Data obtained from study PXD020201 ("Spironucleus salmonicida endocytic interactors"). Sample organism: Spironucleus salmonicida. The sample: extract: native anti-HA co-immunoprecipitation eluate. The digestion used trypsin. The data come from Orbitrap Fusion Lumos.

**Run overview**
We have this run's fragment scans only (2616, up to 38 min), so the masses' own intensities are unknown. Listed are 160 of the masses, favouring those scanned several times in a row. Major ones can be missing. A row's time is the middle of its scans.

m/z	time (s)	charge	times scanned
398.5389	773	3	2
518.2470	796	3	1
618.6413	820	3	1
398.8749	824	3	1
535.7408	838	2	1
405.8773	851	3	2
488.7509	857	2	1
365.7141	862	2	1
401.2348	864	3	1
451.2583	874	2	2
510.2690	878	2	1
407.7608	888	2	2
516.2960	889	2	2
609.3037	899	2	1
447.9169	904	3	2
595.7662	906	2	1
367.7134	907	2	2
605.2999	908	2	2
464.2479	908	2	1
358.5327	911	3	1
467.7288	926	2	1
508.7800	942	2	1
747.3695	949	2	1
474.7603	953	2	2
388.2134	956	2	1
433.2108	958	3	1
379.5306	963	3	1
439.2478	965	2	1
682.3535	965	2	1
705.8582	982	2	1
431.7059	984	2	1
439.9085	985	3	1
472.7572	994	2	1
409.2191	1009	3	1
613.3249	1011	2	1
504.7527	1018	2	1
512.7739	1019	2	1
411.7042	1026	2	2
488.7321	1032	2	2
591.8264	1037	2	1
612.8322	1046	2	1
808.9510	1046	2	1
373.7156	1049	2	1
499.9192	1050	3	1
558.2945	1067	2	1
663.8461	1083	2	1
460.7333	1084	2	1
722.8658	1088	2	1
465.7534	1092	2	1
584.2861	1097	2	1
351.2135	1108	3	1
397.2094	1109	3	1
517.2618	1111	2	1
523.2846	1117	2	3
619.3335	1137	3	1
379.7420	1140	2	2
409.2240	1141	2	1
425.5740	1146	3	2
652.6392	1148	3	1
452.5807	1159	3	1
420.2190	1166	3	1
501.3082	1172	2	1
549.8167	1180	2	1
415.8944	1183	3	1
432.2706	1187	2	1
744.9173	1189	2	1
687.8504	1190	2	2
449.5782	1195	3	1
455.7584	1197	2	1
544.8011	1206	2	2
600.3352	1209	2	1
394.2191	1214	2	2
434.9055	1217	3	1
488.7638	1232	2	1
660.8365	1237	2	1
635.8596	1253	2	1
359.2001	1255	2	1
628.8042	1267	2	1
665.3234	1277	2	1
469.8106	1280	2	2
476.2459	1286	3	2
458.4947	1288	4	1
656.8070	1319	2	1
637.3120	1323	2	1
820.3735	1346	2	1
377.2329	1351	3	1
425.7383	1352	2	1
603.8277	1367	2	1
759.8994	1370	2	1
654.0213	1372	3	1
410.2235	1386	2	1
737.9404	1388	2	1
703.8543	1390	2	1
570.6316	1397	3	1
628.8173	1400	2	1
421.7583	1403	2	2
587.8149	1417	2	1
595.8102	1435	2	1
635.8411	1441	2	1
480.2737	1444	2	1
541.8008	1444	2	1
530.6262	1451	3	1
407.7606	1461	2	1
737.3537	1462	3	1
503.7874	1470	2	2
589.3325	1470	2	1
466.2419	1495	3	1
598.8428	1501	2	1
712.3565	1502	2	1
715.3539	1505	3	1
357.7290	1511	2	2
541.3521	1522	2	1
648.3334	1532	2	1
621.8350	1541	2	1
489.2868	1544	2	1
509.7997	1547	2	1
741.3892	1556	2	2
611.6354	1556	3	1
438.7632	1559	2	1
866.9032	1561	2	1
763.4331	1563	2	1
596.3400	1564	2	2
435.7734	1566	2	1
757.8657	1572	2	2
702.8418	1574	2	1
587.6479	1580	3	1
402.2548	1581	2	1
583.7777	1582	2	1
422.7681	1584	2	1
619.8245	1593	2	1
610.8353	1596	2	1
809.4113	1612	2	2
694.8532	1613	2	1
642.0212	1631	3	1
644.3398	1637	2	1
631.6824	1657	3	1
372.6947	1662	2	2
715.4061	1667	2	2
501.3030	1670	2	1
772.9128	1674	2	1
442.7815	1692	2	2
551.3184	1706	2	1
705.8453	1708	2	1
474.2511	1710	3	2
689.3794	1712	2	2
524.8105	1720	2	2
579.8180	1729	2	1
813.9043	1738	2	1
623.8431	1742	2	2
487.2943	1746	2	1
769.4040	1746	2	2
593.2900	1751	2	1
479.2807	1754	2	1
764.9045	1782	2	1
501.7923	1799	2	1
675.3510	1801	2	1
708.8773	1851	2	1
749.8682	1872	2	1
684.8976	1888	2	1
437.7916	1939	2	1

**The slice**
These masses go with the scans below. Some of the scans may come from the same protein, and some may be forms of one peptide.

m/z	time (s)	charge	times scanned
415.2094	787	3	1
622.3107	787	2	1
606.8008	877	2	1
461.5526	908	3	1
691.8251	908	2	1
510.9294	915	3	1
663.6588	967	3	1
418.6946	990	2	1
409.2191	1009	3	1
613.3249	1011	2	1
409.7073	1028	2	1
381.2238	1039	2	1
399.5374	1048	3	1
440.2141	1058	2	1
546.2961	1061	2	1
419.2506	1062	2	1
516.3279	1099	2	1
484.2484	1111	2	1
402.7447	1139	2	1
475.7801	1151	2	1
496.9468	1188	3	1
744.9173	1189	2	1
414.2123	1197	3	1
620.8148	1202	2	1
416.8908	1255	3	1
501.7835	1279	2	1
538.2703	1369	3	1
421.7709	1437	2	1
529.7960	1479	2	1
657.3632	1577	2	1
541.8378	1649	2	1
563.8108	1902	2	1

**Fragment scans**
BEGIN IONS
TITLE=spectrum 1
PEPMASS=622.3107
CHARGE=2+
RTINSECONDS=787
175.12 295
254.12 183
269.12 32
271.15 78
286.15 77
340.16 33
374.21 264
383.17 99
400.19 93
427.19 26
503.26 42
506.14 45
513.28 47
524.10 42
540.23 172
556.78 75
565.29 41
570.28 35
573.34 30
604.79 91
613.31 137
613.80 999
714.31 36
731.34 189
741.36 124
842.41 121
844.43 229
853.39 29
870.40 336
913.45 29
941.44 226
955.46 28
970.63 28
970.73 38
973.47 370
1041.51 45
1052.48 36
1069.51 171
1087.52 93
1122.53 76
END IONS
Sequence: NRELNNEAQR (99%)
Assignments: 175.12 (y1) | 254.12 (b2-NH3) | 271.15 (b2) | 286.15 (y2-NH3) | 374.21 (y3) | 383.17 (b3-NH3) | 400.19 (b3) | 427.19 (b7-NH3 2+) | 503.26 (y4) | 513.28 (b4) | 556.78 (y9-NH3 2+) | 565.29 (y9 2+) | 613.31 (precursor-H2O 2+) | 613.80 (precursor-NH3 2+) | 714.31 (y6-NH3) | 731.34 (y6) | 741.36 (b6) | 842.41 (a7) | 844.43 (y7) | 870.40 (b7) | 913.45 (a8) | 941.44 (b8) | 955.46 (y8-H2O) | 973.47 (y8) | 1041.51 (a9) | 1052.48 (b9-NH3) | 1069.51 (b9)

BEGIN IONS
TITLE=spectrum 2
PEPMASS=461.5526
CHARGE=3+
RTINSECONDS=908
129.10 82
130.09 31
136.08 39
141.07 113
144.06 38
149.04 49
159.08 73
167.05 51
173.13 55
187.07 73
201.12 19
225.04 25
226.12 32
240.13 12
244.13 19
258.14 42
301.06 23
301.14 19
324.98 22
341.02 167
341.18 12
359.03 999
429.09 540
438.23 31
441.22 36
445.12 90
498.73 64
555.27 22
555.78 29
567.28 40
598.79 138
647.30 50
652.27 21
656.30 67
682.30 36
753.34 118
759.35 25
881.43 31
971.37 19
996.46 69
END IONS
Sequence: ADSLDKADEYQK (99%)
Assignments: 129.10 (y1-H2O) | 130.09 (y1-NH3) | 136.08 (Y immonium) | 159.08 (a2) | 187.07 (b2) | 258.14 (y2-NH3) | 438.23 (y3) | 441.22 (y7 2+) | 498.73 (y8 2+) | 555.27 (y9 2+) | 555.78 (y9 2+ 13C) | 567.28 (y4) | 598.79 (y10 2+) | 647.30 (y11-H2O 2+) | 656.30 (y11 2+) | 682.30 (y5) | 753.34 (y6) | 881.43 (y7) | 996.46 (y8)

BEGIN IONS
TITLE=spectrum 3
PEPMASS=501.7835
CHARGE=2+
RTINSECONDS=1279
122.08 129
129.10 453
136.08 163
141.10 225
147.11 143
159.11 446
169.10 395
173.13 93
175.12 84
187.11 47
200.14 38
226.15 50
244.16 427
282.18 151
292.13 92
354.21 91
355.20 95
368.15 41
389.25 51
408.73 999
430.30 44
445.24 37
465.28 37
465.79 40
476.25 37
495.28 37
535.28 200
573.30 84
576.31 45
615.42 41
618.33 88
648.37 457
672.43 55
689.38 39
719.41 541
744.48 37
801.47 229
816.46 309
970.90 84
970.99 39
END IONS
Sequence: SVPAIYQPK (99%)
Assignments: 129.10 (y1-H2O) | 136.08 (Y immonium) | 147.11 (y1) | 159.11 (a2) | 169.10 (b2-H2O) | 187.11 (b2) | 226.15 (y2-H2O) | 244.16 (y2) | 282.18 (PAI internal) | 292.13 (YQ internal) | 354.21 (y3-H2O) | 355.20 (b4) | 408.73 (y7 2+) | 445.24 (PAIY internal) | 476.25 (AIYQ internal) | 535.28 (y4) | 573.30 (PAIYQ internal) | 648.37 (y5) | 719.41 (y6) | 816.46 (y7)

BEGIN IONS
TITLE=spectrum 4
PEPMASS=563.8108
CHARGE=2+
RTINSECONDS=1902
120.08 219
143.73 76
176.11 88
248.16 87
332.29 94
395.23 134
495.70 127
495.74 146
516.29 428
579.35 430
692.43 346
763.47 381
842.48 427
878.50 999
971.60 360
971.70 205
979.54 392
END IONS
Sequence: FTDAIALFTK (99%)
Assignments: 120.08 (F immonium) | 248.16 (y2) | 395.23 (y3) | 579.35 (y5) | 692.43 (y6) | 763.47 (y7) | 878.50 (y8) | 979.54 (y9)

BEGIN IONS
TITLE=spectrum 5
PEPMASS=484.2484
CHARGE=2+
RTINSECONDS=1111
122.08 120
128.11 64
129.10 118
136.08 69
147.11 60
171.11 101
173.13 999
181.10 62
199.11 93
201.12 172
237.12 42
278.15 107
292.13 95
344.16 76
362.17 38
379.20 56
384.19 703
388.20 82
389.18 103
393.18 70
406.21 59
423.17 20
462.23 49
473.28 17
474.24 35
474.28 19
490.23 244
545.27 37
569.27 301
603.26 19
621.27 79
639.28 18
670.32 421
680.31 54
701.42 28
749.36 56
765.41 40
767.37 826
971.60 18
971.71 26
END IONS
Sequence: TVPTYQMK (99%)
Assignments: 129.10 (y1-H2O) | 136.08 (Y immonium) | 147.11 (y1) | 171.11 (PT-CO internal) | 173.13 (a2) | 181.10 (PT-H2O internal) | 199.11 (PT internal) | 201.12 (b2) | 278.15 (y2) | 292.13 (YQ internal) | 344.16 (PTY-H2O internal) | 362.17 (PTY internal) | 384.19 (y6 2+) | 388.20 (y3-H2O) | 389.18 (y3-NH3) | 393.18 (TYQ internal) | 406.21 (y3) | 423.17 (YQM internal) | 490.23 (PTYQ internal) | 569.27 (y4) | 621.27 (PTYQM internal) | 670.32 (y5) | 749.36 (y6-H2O) | 767.37 (y6)

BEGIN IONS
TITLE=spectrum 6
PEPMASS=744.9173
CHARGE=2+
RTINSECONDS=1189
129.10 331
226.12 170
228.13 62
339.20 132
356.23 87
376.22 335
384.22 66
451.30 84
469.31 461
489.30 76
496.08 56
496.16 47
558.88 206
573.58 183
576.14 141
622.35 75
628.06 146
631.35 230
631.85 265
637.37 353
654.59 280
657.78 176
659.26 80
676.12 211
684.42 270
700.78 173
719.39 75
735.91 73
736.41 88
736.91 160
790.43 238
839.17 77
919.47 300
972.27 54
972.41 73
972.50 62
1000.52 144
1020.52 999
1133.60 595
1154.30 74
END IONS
Sequence: LNKLTEATEITQK (99%)
Assignments: 129.10 (y1-H2O) | 228.13 (b2) | 339.20 (b3-NH3) | 356.23 (b3) | 376.22 (y3) | 451.30 (b4-H2O) | 469.31 (b4) | 489.30 (y4) | 622.35 (y11-H2O 2+) | 631.35 (y11 2+) | 631.85 (y11 2+ 13C) | 719.39 (y6) | 735.91 (precursor-H2O 2+) | 736.41 (precursor-NH3 2+) | 790.43 (y7) | 919.47 (y8) | 1000.52 (b9) | 1020.52 (y9) | 1133.60 (y10)

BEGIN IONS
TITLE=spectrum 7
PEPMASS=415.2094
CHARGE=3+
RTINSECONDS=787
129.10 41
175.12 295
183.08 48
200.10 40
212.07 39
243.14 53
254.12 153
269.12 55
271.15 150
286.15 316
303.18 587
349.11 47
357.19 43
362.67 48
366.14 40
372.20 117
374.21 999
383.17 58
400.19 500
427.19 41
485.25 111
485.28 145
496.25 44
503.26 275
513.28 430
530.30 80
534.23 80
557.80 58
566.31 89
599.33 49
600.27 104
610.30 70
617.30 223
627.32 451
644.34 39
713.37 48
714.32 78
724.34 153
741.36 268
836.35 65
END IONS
The same neutral mass as scan 1, at another charge and at about the same time. Recurring here: scan 1's b2, b3, b4, b6, y1, y3 and y4.
Sequence: NRELNNEAQR (99%)
Assignments: 175.12 (y1) | 200.10 (AQ internal) | 254.12 (b2-NH3) | 271.15 (b2) | 286.15 (y2-NH3) | 303.18 (y2) | 357.19 (y3-NH3) | 362.67 (b6-NH3 2+) | 372.20 (a3) | 374.21 (y3) | 383.17 (b3-NH3) | 400.19 (b3) | 427.19 (b7-NH3 2+) | 485.25 (y4-H2O) | 485.28 (a4) | 496.25 (b4-NH3) | 503.26 (y4) | 513.28 (b4) | 599.33 (a5) | 600.27 (y5-NH3) | 610.30 (b5-NH3) | 617.30 (y5) | 627.32 (b5) | 713.37 (a6) | 714.32 (y6-NH3) | 724.34 (b6-NH3) | 741.36 (b6)

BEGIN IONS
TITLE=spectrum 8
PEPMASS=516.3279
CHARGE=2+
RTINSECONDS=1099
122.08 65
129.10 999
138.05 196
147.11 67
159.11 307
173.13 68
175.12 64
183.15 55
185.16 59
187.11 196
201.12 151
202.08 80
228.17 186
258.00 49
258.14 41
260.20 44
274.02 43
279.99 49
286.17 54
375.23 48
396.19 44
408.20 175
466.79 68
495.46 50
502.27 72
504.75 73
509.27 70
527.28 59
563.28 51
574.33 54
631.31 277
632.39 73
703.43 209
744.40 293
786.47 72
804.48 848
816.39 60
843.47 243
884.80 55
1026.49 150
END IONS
Sequence: VKTAASTILK (95%)
Assignments: 129.10 (y1-H2O) | 147.11 (y1) | 228.17 (b2) | 260.20 (y2) | 466.79 (y9 2+) | 632.39 (y6) | 703.43 (y7) | 786.47 (y8-H2O) | 804.48 (y8)

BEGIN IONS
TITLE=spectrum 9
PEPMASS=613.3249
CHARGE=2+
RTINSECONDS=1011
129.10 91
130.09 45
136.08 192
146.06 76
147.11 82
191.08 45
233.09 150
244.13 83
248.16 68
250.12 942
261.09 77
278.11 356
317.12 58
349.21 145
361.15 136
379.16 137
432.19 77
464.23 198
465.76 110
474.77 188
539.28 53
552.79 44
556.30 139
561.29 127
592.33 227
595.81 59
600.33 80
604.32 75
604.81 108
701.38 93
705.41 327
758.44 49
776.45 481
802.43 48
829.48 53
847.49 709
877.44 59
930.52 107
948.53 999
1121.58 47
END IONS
Sequence: NYTAALKDTTK (99%)
Assignments: 129.10 (y1-H2O) | 130.09 (y1-NH3) | 136.08 (Y immonium) | 147.11 (y1) | 244.13 (KD internal) | 248.16 (y2) | 250.12 (a2) | 261.09 (b2-NH3) | 278.11 (b2) | 349.21 (y3) | 361.15 (b3-H2O) | 379.16 (b3) | 432.19 (b4-H2O) | 464.23 (y4) | 465.76 (y9-H2O 2+) | 474.77 (y9 2+) | 556.30 (y10 2+) | 592.33 (y5) | 604.32 (precursor-H2O 2+) | 604.81 (precursor-NH3 2+) | 705.41 (y6) | 758.44 (y7-H2O) | 776.45 (y7) | 829.48 (y8-H2O) | 847.49 (y8) | 877.44 (b8) | 930.52 (y9-H2O) | 948.53 (y9)

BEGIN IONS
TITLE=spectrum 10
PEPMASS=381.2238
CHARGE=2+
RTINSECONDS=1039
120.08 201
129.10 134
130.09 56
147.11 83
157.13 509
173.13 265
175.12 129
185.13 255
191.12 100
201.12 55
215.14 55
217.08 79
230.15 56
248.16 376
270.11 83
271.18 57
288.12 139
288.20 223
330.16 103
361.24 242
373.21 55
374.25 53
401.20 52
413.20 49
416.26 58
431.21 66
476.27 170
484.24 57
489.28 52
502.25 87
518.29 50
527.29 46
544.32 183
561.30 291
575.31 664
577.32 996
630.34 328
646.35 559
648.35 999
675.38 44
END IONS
Sequence: LSEAITK (90%)
Assignments: 129.10 (y1-H2O) | 130.09 (y1-NH3) | 147.11 (y1) | 173.13 (a2) | 201.12 (b2) | 230.15 (y2-H2O) | 248.16 (y2) | 270.11 (SEA-H2O internal) | 288.12 (SEA internal) | 330.16 (b3) | 361.24 (y3) | 373.21 (a4) | 401.20 (b4) | 630.34 (y6-H2O) | 648.35 (y6)

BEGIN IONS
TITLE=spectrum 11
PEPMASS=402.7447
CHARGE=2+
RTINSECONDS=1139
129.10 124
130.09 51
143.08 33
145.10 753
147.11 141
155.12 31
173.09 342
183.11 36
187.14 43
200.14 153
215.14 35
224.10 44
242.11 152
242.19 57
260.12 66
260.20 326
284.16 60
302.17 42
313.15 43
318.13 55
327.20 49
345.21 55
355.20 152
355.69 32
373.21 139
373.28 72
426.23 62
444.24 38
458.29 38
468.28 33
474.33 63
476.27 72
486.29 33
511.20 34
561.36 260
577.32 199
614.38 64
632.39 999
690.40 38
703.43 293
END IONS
Compared with scan 8, the neutral mass is about 227.17 Da lighter. The peaks in common include that scan's y1, y2, y6 and y7.
Sequence: TAASTILK (99%)
Assignments: 129.10 (y1-H2O) | 130.09 (y1-NH3) | 143.08 (AA internal) | 145.10 (a2) | 147.11 (y1) | 173.09 (b2) | 187.14 (TI-CO internal) | 215.14 (TI internal) | 242.11 (AST-H2O internal) | 242.19 (y2-H2O) | 260.12 (AST internal) | 260.20 (y2) | 284.16 (STI-H2O internal) | 302.17 (STI internal) | 313.15 (b4-H2O) | 373.21 (ASTI internal) | 373.28 (y3) | 474.33 (y4) | 561.36 (y5) | 614.38 (y6-H2O) | 632.39 (y6) | 703.43 (y7)

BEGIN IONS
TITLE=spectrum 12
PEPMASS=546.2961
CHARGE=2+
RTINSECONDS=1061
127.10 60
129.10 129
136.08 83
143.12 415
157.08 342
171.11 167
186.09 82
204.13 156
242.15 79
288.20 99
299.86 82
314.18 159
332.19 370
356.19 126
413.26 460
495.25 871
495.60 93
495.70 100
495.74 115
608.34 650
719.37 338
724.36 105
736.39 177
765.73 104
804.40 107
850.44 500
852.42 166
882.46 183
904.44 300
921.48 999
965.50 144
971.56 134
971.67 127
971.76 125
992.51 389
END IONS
Sequence: VAANQLYQGK (99%)
Assignments: 129.10 (y1-H2O) | 136.08 (Y immonium) | 143.12 (a2) | 171.11 (b2) | 186.09 (AN internal) | 204.13 (y2) | 242.15 (b3) | 314.18 (y3-H2O) | 332.19 (y3) | 356.19 (b4) | 495.25 (y4) | 608.34 (y5) | 719.37 (y6-NH3) | 736.39 (y6) | 850.44 (y7) | 904.44 (y8-NH3) | 921.48 (y8) | 992.51 (y9)

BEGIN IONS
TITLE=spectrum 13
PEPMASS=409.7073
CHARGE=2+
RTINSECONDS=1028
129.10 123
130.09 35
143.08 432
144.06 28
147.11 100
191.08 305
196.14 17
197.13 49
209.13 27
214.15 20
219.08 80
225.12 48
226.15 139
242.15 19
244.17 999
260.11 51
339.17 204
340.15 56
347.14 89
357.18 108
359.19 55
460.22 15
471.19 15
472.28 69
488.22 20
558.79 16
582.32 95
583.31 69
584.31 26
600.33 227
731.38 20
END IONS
Sequence: SMQIDPK (99%)
Assignments: 129.10 (y1-H2O) | 130.09 (y1-NH3) | 147.11 (y1) | 191.08 (a2) | 214.15 (QI-CO internal) | 219.08 (b2) | 226.15 (y2-H2O) | 242.15 (QI internal) | 244.17 (y2) | 260.11 (MQ internal) | 347.14 (b3) | 357.18 (QID internal) | 359.19 (y3) | 460.22 (b4) | 472.28 (y4) | 488.22 (MQID internal) | 582.32 (y5-H2O) | 583.31 (y5-NH3) | 600.33 (y5) | 731.38 (y6)

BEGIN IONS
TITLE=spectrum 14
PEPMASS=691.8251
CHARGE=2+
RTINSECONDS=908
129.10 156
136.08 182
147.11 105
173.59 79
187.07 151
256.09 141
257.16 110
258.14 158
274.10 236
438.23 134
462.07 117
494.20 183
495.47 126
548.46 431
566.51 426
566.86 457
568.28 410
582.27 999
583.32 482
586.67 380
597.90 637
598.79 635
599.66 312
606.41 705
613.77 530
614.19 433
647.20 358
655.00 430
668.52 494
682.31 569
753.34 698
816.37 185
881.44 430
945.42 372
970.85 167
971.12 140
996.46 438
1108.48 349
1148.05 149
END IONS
Same neutral mass as scan 2, in a different charge state and at about the same time. The peaks in common include scan 2's b2, y3, y5, y6, y7, y8 and y10 2+.
Sequence: ADSLDKADEYQK (99%)
Assignments: 129.10 (y1-H2O) | 136.08 (Y immonium) | 147.11 (y1) | 187.07 (b2) | 256.09 (b3-H2O) | 257.16 (y2-H2O) | 258.14 (y2-NH3) | 274.10 (b3) | 438.23 (y3) | 598.79 (y10 2+) | 682.31 (y5) | 753.34 (y6) | 816.37 (b8) | 881.44 (y7) | 945.42 (b9) | 996.46 (y8) | 1108.48 (b10)

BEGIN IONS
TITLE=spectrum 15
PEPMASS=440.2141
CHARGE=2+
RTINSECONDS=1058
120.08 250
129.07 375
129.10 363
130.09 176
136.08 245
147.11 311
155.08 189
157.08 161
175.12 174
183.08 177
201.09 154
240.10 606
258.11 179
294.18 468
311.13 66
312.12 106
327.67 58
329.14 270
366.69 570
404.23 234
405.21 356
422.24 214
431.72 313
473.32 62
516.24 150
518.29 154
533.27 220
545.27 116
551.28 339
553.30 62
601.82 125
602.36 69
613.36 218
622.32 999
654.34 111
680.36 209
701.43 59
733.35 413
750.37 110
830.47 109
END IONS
Sequence: [Acetyl]-SQAEQFK (99%)
Assignments: 120.08 (F immonium) | 129.10 (y1-H2O) | 130.09 (y1-NH3) | 147.11 (y1) | 183.08 (AE-H2O internal) | 201.09 (AE internal) | 240.10 (b2-H2O) | 258.11 (b2) | 294.18 (y2) | 311.13 (b3-H2O) | 312.12 (b3-NH3) | 329.14 (b3) | 366.69 (y6-H2O 2+) | 404.23 (y3-H2O) | 405.21 (y3-NH3) | 422.24 (y3) | 533.27 (y4-H2O) | 551.28 (y4) | 622.32 (y5) | 733.35 (y6-NH3) | 750.37 (y6)

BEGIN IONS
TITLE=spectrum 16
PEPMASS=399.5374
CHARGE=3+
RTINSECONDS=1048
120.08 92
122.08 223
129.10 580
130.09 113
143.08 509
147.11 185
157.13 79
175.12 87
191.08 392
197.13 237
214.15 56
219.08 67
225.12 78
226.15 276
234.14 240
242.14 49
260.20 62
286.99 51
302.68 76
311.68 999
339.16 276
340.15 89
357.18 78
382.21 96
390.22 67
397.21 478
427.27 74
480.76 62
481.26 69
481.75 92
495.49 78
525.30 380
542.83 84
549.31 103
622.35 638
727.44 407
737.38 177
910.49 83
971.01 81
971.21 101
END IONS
Relative to scan 13, the neutral mass is about 378.19 Da heavier. Recurring here: that scan's b2 and y1. Moved by the same mass: scan 13's y2 to 622.35 (y5 here), y3 to 737.38 (y6 here).
Sequence: SMQIDPKYSK (99%)
Assignments: 129.10 (y1-H2O) | 130.09 (y1-NH3) | 147.11 (y1) | 191.08 (a2) | 219.08 (b2) | 226.15 (PK internal) | 234.14 (y2) | 302.68 (y5-H2O 2+) | 311.68 (y5 2+) | 357.18 (QID internal) | 397.21 (y3) | 480.76 (y8-H2O 2+) | 481.26 (y8-H2O 2+ 13C) | 525.30 (y4) | 622.35 (y5) | 737.38 (y6)

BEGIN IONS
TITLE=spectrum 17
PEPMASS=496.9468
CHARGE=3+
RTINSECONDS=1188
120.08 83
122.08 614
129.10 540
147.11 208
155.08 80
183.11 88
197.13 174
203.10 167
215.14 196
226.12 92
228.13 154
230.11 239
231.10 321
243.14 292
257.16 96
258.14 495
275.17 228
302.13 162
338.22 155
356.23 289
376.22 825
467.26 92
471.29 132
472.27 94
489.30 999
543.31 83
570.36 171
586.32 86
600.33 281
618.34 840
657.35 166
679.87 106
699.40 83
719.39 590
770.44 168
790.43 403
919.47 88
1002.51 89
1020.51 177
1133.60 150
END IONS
Same neutral mass as scan 6, at another charge and at about the same time. Recurring here: that scan's b3, y3, y4, y6, y7, y8, y9 and y10.
Sequence: LNKLTEATEITQK (99%)
Assignments: 129.10 (y1-H2O) | 147.11 (y1) | 197.13 (LT-H2O internal) | 203.10 (TE-CO internal) | 215.14 (LT internal) | 228.13 (b2) | 230.11 (TQ internal) | 231.10 (TE internal) | 243.14 (NK internal) | 257.16 (y2-H2O) | 258.14 (y2-NH3) | 275.17 (y2) | 302.13 (TEA internal) | 338.22 (b3-H2O) | 356.23 (b3) | 376.22 (y3) | 471.29 (y4-H2O) | 472.27 (y4-NH3) | 489.30 (y4) | 570.36 (b5) | 600.33 (y5-H2O) | 618.34 (y5) | 699.40 (b6) | 719.39 (y6) | 770.44 (b7) | 790.43 (y7) | 919.47 (y8) | 1002.51 (y9-H2O) | 1020.51 (y9) | 1133.60 (y10)

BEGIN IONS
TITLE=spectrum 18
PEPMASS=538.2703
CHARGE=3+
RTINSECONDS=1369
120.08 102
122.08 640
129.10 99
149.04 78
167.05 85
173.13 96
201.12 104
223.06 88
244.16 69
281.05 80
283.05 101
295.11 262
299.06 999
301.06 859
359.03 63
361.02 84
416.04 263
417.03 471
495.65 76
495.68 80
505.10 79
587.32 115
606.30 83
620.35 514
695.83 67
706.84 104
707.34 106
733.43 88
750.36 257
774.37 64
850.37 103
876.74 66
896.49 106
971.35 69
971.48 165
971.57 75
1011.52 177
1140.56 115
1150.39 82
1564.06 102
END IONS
Sequence: LSSNAEDYLGYRPK (99%)
Assignments: 129.10 (y1-H2O) | 173.13 (a2) | 201.12 (b2) | 244.16 (y2) | 606.30 (y10 2+) | 620.35 (y5) | 706.84 (y12 2+) | 707.34 (y12 2+ 13C) | 733.43 (y6) | 750.36 (y13 2+) | 896.49 (y7) | 1011.52 (y8) | 1140.56 (y9)

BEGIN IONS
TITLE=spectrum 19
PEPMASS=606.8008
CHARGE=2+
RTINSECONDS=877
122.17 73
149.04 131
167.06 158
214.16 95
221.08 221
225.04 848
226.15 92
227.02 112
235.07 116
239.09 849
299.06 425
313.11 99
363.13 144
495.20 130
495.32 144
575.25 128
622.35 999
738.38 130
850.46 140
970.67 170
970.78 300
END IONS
Sequence: SM[Oxidation]QIDPKYSK (90%)
Assignments: 235.07 (b2) | 363.13 (b3) | 622.35 (y5) | 850.46 (y7)

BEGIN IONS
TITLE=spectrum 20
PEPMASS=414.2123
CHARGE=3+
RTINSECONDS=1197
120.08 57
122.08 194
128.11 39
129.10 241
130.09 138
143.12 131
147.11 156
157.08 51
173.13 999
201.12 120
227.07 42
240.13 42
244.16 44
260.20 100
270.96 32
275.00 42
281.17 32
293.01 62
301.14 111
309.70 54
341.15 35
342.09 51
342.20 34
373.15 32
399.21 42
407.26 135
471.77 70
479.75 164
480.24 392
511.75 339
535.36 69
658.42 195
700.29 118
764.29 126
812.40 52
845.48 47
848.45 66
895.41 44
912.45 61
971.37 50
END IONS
Sequence: SLQDDM[Oxidation]KFIK (99%)
Assignments: 120.08 (F immonium) | 129.10 (y1-H2O) | 130.09 (y1-NH3) | 147.11 (y1) | 173.13 (a2) | 201.12 (b2) | 260.20 (y2) | 399.21 (y6 2+) | 407.26 (y3) | 511.75 (y8-H2O 2+) | 535.36 (y4) | 848.45 (y7-CH4SO) | 912.45 (y7)

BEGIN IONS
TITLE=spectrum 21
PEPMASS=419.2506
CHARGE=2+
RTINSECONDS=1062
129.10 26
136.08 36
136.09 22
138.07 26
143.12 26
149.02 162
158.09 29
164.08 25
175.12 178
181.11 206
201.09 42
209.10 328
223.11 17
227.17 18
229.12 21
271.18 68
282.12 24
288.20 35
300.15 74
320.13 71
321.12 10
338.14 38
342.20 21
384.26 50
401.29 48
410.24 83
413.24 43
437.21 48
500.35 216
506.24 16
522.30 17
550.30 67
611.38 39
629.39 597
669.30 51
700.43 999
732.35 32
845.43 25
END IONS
Sequence: HAEVLIR (99%)
Assignments: 158.09 (y1-NH3) | 175.12 (y1) | 181.11 (a2) | 201.09 (AE internal) | 209.10 (b2) | 227.17 (LI internal) | 229.12 (EV internal) | 271.18 (y2-NH3) | 288.20 (y2) | 300.15 (AEV internal) | 320.13 (b3-H2O) | 338.14 (b3) | 342.20 (EVL internal) | 384.26 (y3-NH3) | 401.29 (y3) | 410.24 (precursor-H2O 2+) | 413.24 (AEVL internal) | 437.21 (b4) | 500.35 (y4) | 522.30 (a5) | 550.30 (b5) | 611.38 (y5-H2O) | 629.39 (y5) | 700.43 (y6)

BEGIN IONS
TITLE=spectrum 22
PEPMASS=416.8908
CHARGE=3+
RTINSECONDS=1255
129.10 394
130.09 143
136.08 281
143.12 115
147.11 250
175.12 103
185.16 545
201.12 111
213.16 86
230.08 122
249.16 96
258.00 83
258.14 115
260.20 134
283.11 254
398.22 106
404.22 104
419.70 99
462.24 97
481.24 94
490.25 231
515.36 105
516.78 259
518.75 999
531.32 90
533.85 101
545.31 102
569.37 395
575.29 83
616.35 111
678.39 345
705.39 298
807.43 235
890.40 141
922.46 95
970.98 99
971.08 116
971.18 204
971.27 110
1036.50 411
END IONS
Sequence: VIGGDEFRVEK (99%)
Assignments: 129.10 (y1-H2O) | 130.09 (y1-NH3) | 147.11 (y1) | 185.16 (a2) | 213.16 (b2) | 230.08 (GGD internal) | 258.14 (y2-H2O) | 404.22 (y6 2+) | 481.24 (y8-H2O 2+) | 490.25 (y8 2+) | 518.75 (y9 2+) | 531.32 (y4) | 575.29 (y10 2+) | 678.39 (y5) | 807.43 (y6) | 922.46 (y7) | 1036.50 (y9)

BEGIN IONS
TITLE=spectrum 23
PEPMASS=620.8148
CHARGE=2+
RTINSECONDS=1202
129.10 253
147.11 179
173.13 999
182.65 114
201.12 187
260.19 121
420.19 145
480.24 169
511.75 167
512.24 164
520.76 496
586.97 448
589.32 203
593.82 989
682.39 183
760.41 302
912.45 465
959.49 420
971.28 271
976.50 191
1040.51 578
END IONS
Same neutral mass as scan 20, in a different charge state and at about the same time. Shared peaks include scan 20's b2, y1, y2 and y7.
Sequence: SLQDDM[Oxidation]KFIK (99%)
Assignments: 129.10 (y1-H2O) | 147.11 (y1) | 173.13 (a2) | 201.12 (b2) | 260.19 (y2) | 511.75 (y8-H2O 2+) | 512.24 (y8-NH3 2+) | 520.76 (y8 2+) | 682.39 (y5) | 912.45 (y7) | 976.50 (y8-CH4SO) | 1040.51 (y8)

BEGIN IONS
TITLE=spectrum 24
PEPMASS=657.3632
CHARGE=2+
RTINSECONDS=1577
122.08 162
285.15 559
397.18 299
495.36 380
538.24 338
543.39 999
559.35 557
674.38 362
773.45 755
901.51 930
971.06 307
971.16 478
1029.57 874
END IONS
Sequence: NGLQQVDSLALR (90%)
Assignments: 285.15 (b3) | 559.35 (y5) | 674.38 (y6) | 773.45 (y7) | 901.51 (y8) | 1029.57 (y9)

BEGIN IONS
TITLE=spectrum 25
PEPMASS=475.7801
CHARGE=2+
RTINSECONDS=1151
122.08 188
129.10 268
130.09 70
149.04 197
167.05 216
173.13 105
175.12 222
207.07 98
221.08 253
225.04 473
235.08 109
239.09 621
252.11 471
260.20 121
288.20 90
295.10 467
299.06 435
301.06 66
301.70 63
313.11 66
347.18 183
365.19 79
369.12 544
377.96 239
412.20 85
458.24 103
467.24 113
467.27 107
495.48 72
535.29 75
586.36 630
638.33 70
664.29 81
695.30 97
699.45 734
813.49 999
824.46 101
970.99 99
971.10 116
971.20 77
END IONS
Sequence: HNIGLIQR (99%)
Assignments: 175.12 (y1) | 235.08 (b2-NH3) | 252.11 (b2) | 347.18 (b3-H2O) | 365.19 (b3) | 467.27 (precursor-NH3 2+) | 586.36 (y5) | 699.45 (y6) | 813.49 (y7)

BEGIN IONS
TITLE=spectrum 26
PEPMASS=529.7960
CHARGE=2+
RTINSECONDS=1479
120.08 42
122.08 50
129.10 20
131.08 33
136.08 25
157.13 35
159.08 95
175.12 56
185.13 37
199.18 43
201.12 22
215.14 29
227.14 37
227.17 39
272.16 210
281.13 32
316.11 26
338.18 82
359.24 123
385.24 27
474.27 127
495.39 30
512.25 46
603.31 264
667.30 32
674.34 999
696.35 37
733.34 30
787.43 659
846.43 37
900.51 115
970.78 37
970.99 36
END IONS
Sequence: SALLAEDAIR (99%)
Assignments: 131.08 (a2) | 157.13 (AL-CO internal) | 159.08 (b2) | 175.12 (y1) | 185.13 (AL internal) | 199.18 (LL-CO internal) | 227.17 (LL internal) | 272.16 (b3) | 316.11 (AED internal) | 359.24 (y3) | 385.24 (b4) | 474.27 (y4) | 603.31 (y5) | 674.34 (y6) | 787.43 (y7) | 900.51 (y8)

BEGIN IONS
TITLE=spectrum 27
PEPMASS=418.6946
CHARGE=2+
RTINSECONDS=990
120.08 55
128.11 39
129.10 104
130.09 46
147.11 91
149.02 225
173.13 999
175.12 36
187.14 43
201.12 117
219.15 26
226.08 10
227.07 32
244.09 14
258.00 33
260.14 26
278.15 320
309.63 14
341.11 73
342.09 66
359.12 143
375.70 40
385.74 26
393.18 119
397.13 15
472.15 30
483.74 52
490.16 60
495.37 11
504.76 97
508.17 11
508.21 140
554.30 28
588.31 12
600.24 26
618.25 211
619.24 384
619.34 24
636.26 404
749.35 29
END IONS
Against scan 23, this peptide measures about 404.24 Da lighter. Shared peaks include that scan's b2 and y1. Moved by the same mass: that scan's y5 to 278.15 (y2 here), y7 to 508.21 (y4 here), y8 to 636.26 (y5 here).
Sequence: SLQDDMK (99%)
Assignments: 129.10 (y1-H2O) | 130.09 (y1-NH3) | 147.11 (y1) | 173.13 (a2) | 201.12 (b2) | 244.09 (QD internal) | 260.14 (y2-H2O) | 278.15 (y2) | 309.63 (y5-H2O 2+) | 359.12 (QDD internal) | 393.18 (y3) | 490.16 (QDDM internal) | 508.21 (y4) | 618.25 (y5-H2O) | 619.24 (y5-NH3) | 636.26 (y5) | 749.35 (y6)

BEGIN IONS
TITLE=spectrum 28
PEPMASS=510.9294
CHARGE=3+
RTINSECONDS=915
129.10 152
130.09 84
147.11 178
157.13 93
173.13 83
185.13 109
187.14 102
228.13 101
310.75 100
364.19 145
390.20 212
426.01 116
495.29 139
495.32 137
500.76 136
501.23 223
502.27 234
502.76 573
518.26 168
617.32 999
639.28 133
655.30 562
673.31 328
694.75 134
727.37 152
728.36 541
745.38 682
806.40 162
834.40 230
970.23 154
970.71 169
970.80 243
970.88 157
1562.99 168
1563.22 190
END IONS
Sequence: QKDAETLQVQNEK (99%)
Assignments: 129.10 (y1-H2O) | 130.09 (y1-NH3) | 147.11 (y1) | 228.13 (QV internal) | 364.19 (y6-H2O 2+) | 390.20 (y3) | 501.23 (y4-NH3) | 518.26 (y4) | 617.32 (y5) | 655.30 (b6-H2O) | 673.31 (b6) | 727.37 (y6-H2O) | 728.36 (y6-NH3) | 745.38 (y6)

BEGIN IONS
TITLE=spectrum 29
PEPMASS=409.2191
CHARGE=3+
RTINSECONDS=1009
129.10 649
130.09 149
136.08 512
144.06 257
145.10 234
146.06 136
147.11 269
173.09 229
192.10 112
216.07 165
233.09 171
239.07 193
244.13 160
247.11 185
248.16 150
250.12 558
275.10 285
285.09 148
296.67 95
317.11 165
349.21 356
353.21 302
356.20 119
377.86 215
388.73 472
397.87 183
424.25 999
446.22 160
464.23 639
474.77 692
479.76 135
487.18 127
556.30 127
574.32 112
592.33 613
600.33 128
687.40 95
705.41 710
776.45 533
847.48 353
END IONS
Same neutral mass as scan 9, at another charge and at about the same time. Shared peaks include scan 9's y3, y4, y5, y6, y7, y8, y9 2+ and y10 2+.
Sequence: NYTAALKDTTK (99%)
Assignments: 129.10 (y1-H2O) | 130.09 (y1-NH3) | 136.08 (Y immonium) | 145.10 (TA-CO internal) | 147.11 (y1) | 173.09 (TA internal) | 244.13 (KD internal) | 248.16 (y2) | 250.12 (a2) | 296.67 (y5 2+) | 349.21 (y3) | 353.21 (y6 2+) | 388.73 (y7 2+) | 424.25 (y8 2+) | 446.22 (y4-H2O) | 464.23 (y4) | 474.77 (y9 2+) | 556.30 (y10 2+) | 574.32 (y5-H2O) | 592.33 (y5) | 687.40 (y6-H2O) | 705.41 (y6) | 776.45 (y7) | 847.48 (y8)

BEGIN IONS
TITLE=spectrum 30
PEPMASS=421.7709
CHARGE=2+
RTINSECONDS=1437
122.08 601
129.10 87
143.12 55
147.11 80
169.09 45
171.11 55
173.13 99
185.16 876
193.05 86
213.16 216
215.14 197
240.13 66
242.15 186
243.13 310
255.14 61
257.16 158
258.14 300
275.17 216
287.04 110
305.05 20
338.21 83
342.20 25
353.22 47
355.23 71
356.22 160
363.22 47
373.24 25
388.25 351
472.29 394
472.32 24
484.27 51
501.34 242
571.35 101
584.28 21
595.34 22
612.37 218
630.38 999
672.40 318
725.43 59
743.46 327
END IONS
Sequence: VLEILQK (50%); alternatively VIEILQK (50%)
I/L variants: identical fragment masses.
Assignments (first sequence): 129.10 (y1-H2O) | 147.11 (y1) | 185.16 (a2) | 213.16 (b2) | 215.14 (LE-CO internal) | 242.15 (LQ internal) | 243.13 (LE internal) | 257.16 (y2-H2O) | 258.14 (y2-NH3) | 275.17 (y2) | 338.21 (LEI-H2O internal) | 342.20 (b3) | 355.23 (ILQ internal) | 356.22 (LEI internal) | 388.25 (y3) | 484.27 (EILQ internal) | 501.34 (y4) | 612.37 (y5-H2O) | 630.38 (y5) | 743.46 (y6)

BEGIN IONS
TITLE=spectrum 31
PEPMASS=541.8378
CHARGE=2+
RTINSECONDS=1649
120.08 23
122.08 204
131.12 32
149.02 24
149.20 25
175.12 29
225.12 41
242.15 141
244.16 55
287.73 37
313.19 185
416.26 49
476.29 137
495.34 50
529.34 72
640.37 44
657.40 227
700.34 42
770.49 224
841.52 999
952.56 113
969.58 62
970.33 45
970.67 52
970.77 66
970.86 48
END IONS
Sequence: IQAIQLLQR (99%)
Assignments: 175.12 (y1) | 225.12 (b2-NH3) | 242.15 (b2) | 313.19 (b3) | 416.26 (y3) | 529.34 (y4) | 640.37 (y5-NH3) | 657.40 (y5) | 770.49 (y6) | 841.52 (y7) | 952.56 (y8-NH3) | 969.58 (y8)

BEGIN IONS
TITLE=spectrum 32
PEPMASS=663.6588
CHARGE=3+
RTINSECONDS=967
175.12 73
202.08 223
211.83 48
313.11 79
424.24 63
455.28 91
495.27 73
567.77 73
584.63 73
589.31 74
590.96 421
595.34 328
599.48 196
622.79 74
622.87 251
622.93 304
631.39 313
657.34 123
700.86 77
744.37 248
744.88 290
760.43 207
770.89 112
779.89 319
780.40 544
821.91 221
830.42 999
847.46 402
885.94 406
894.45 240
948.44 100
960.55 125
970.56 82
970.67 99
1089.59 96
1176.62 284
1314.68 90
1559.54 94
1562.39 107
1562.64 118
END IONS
Sequence: SNQTASSHSELSESLQKR (99%)
Assignments: 175.12 (y1) | 202.08 (b2) | 313.11 (b3-NH3) | 424.24 (y7 2+) | 631.39 (y5) | 657.34 (y11 2+) | 700.86 (y12 2+) | 744.37 (y13 2+) | 744.88 (y13 2+ 13C) | 760.43 (y6) | 770.89 (y14-H2O 2+) | 779.89 (y14 2+) | 780.40 (y14 2+ 13C) | 821.91 (y15-NH3 2+) | 830.42 (y15 2+) | 847.46 (y7) | 885.94 (y16-NH3 2+) | 894.45 (y16 2+) | 960.55 (y8) | 1089.59 (y9) | 1176.62 (y10)

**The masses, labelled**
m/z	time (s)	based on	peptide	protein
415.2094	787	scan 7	NRELNNEAQR	Chaperone protein DnaJ (V6LGZ6)
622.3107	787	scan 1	NRELNNEAQR	Chaperone protein DnaJ (V6LGZ6)
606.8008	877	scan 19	SM[Oxidation]QIDPKYSK	Chaperone protein DnaJ (V6LGZ6)
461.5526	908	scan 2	ADSLDKADEYQK	Chaperone protein DnaJ (V6LGZ6)
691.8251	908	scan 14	ADSLDKADEYQK	Chaperone protein DnaJ (V6LGZ6)
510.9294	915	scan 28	QKDAETLQVQNEK	Transmembrane domain-containing protein (V6LXI2)
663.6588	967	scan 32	SNQTASSHSELSESLQKR	KH domain-containing protein (V6LE74)
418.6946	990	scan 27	SLQDDMK	Chaperone protein DnaJ (V6LGZ6)
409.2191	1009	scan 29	NYTAALKDTTK	Chaperone protein DnaJ (V6LGZ6)
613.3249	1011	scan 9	NYTAALKDTTK	Chaperone protein DnaJ (V6LGZ6)
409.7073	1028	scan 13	SMQIDPK	Chaperone protein DnaJ (V6LGZ6)
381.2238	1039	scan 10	LSEAITK	Transglutaminase/protease-like domain-containing protein (V6LW09)
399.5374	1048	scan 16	SMQIDPKYSK	Chaperone protein DnaJ (V6LGZ6)
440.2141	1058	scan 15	[Acetyl]-SQAEQFK	Chaperone protein DnaJ (V6LGZ6)
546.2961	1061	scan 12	VAANQLYQGK	Transglutaminase/protease-like domain-containing protein (V6LW09)
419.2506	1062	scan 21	HAEVLIR	Chaperone protein DnaJ (V6LGZ6)
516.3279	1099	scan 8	VKTAASTILK	Chaperone protein DnaJ (V6LGZ6)
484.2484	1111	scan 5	TVPTYQMK	Chaperone protein DnaJ (V6LGZ6)
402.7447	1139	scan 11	TAASTILK	Chaperone protein DnaJ (V6LGZ6)
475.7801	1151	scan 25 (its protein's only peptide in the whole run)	HNIGLIQR	Calponin homology (CH) domain-containing protein (V6LS56) (rests on one peptide)
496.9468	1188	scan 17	LNKLTEATEITQK	Chaperone protein DnaJ (V6LGZ6)
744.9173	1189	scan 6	LNKLTEATEITQK	Chaperone protein DnaJ (V6LGZ6)
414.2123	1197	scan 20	SLQDDM[Oxidation]KFIK	Chaperone protein DnaJ (V6LGZ6)
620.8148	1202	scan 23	SLQDDM[Oxidation]KFIK	Chaperone protein DnaJ (V6LGZ6)
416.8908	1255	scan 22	VIGGDEFRVEK	Transmembrane domain-containing protein (V6LXI2)
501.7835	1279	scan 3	SVPAIYQPK	KH domain-containing protein (V6LE74)
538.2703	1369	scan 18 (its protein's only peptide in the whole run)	LSSNAEDYLGYRPK	Cytosolic HSP70 (V6LE99) (rests on one peptide)
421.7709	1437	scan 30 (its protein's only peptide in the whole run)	VLEILQK (I or L uncertain)	Dynein heavy chain (V6LE55) (rests on one peptide)
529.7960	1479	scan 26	SALLAEDAIR	Uncharacterized protein (V6LSD0)
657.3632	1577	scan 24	NGLQQVDSLALR	Uncharacterized protein (V6LB36)
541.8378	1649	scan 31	IQAIQLLQR	Uncharacterized protein (V6LSD0)
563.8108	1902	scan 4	FTDAIALFTK	Chaperone protein DnaJ (V6LGZ6)

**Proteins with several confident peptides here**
- Scans 1, 2, 4, 5, 6, 7, 8, 9, 11, 13, 14, 15, 16, 17, 19, 20, 21, 23, 27 and 29: 14 peptides of Chaperone protein DnaJ (SS50377_16409, V6LGZ6). These scans cover residues 2-8, 20-29, 52-72, 77-96, 106-115, 127-136, 159-170, 193-202 and 204-211 of its 606 residues.
- Scans 3 and 32: 2 peptides of KH domain-containing protein (SS50377_17895, V6LE74). These scans cover residues 75-83 and 425-442 of its 730 residues.
- Scans 10 and 12: 2 peptides of Transglutaminase/protease-like domain-containing protein (SS50377_15023, V6LW09). These scans cover residues 73-79 and 293-302 of its 453 residues.
- Scans 22 and 28: 2 peptides of Transmembrane domain-containing protein (SS50377_10806, V6LXI2). These scans cover residues 224-236 and 428-438 of its 655 residues.
- Scans 26 and 31: 2 peptides of Uncharacterized protein (SS50377_12664, V6LSD0). These scans cover residues 152-161 and 205-213 of its 1005 residues.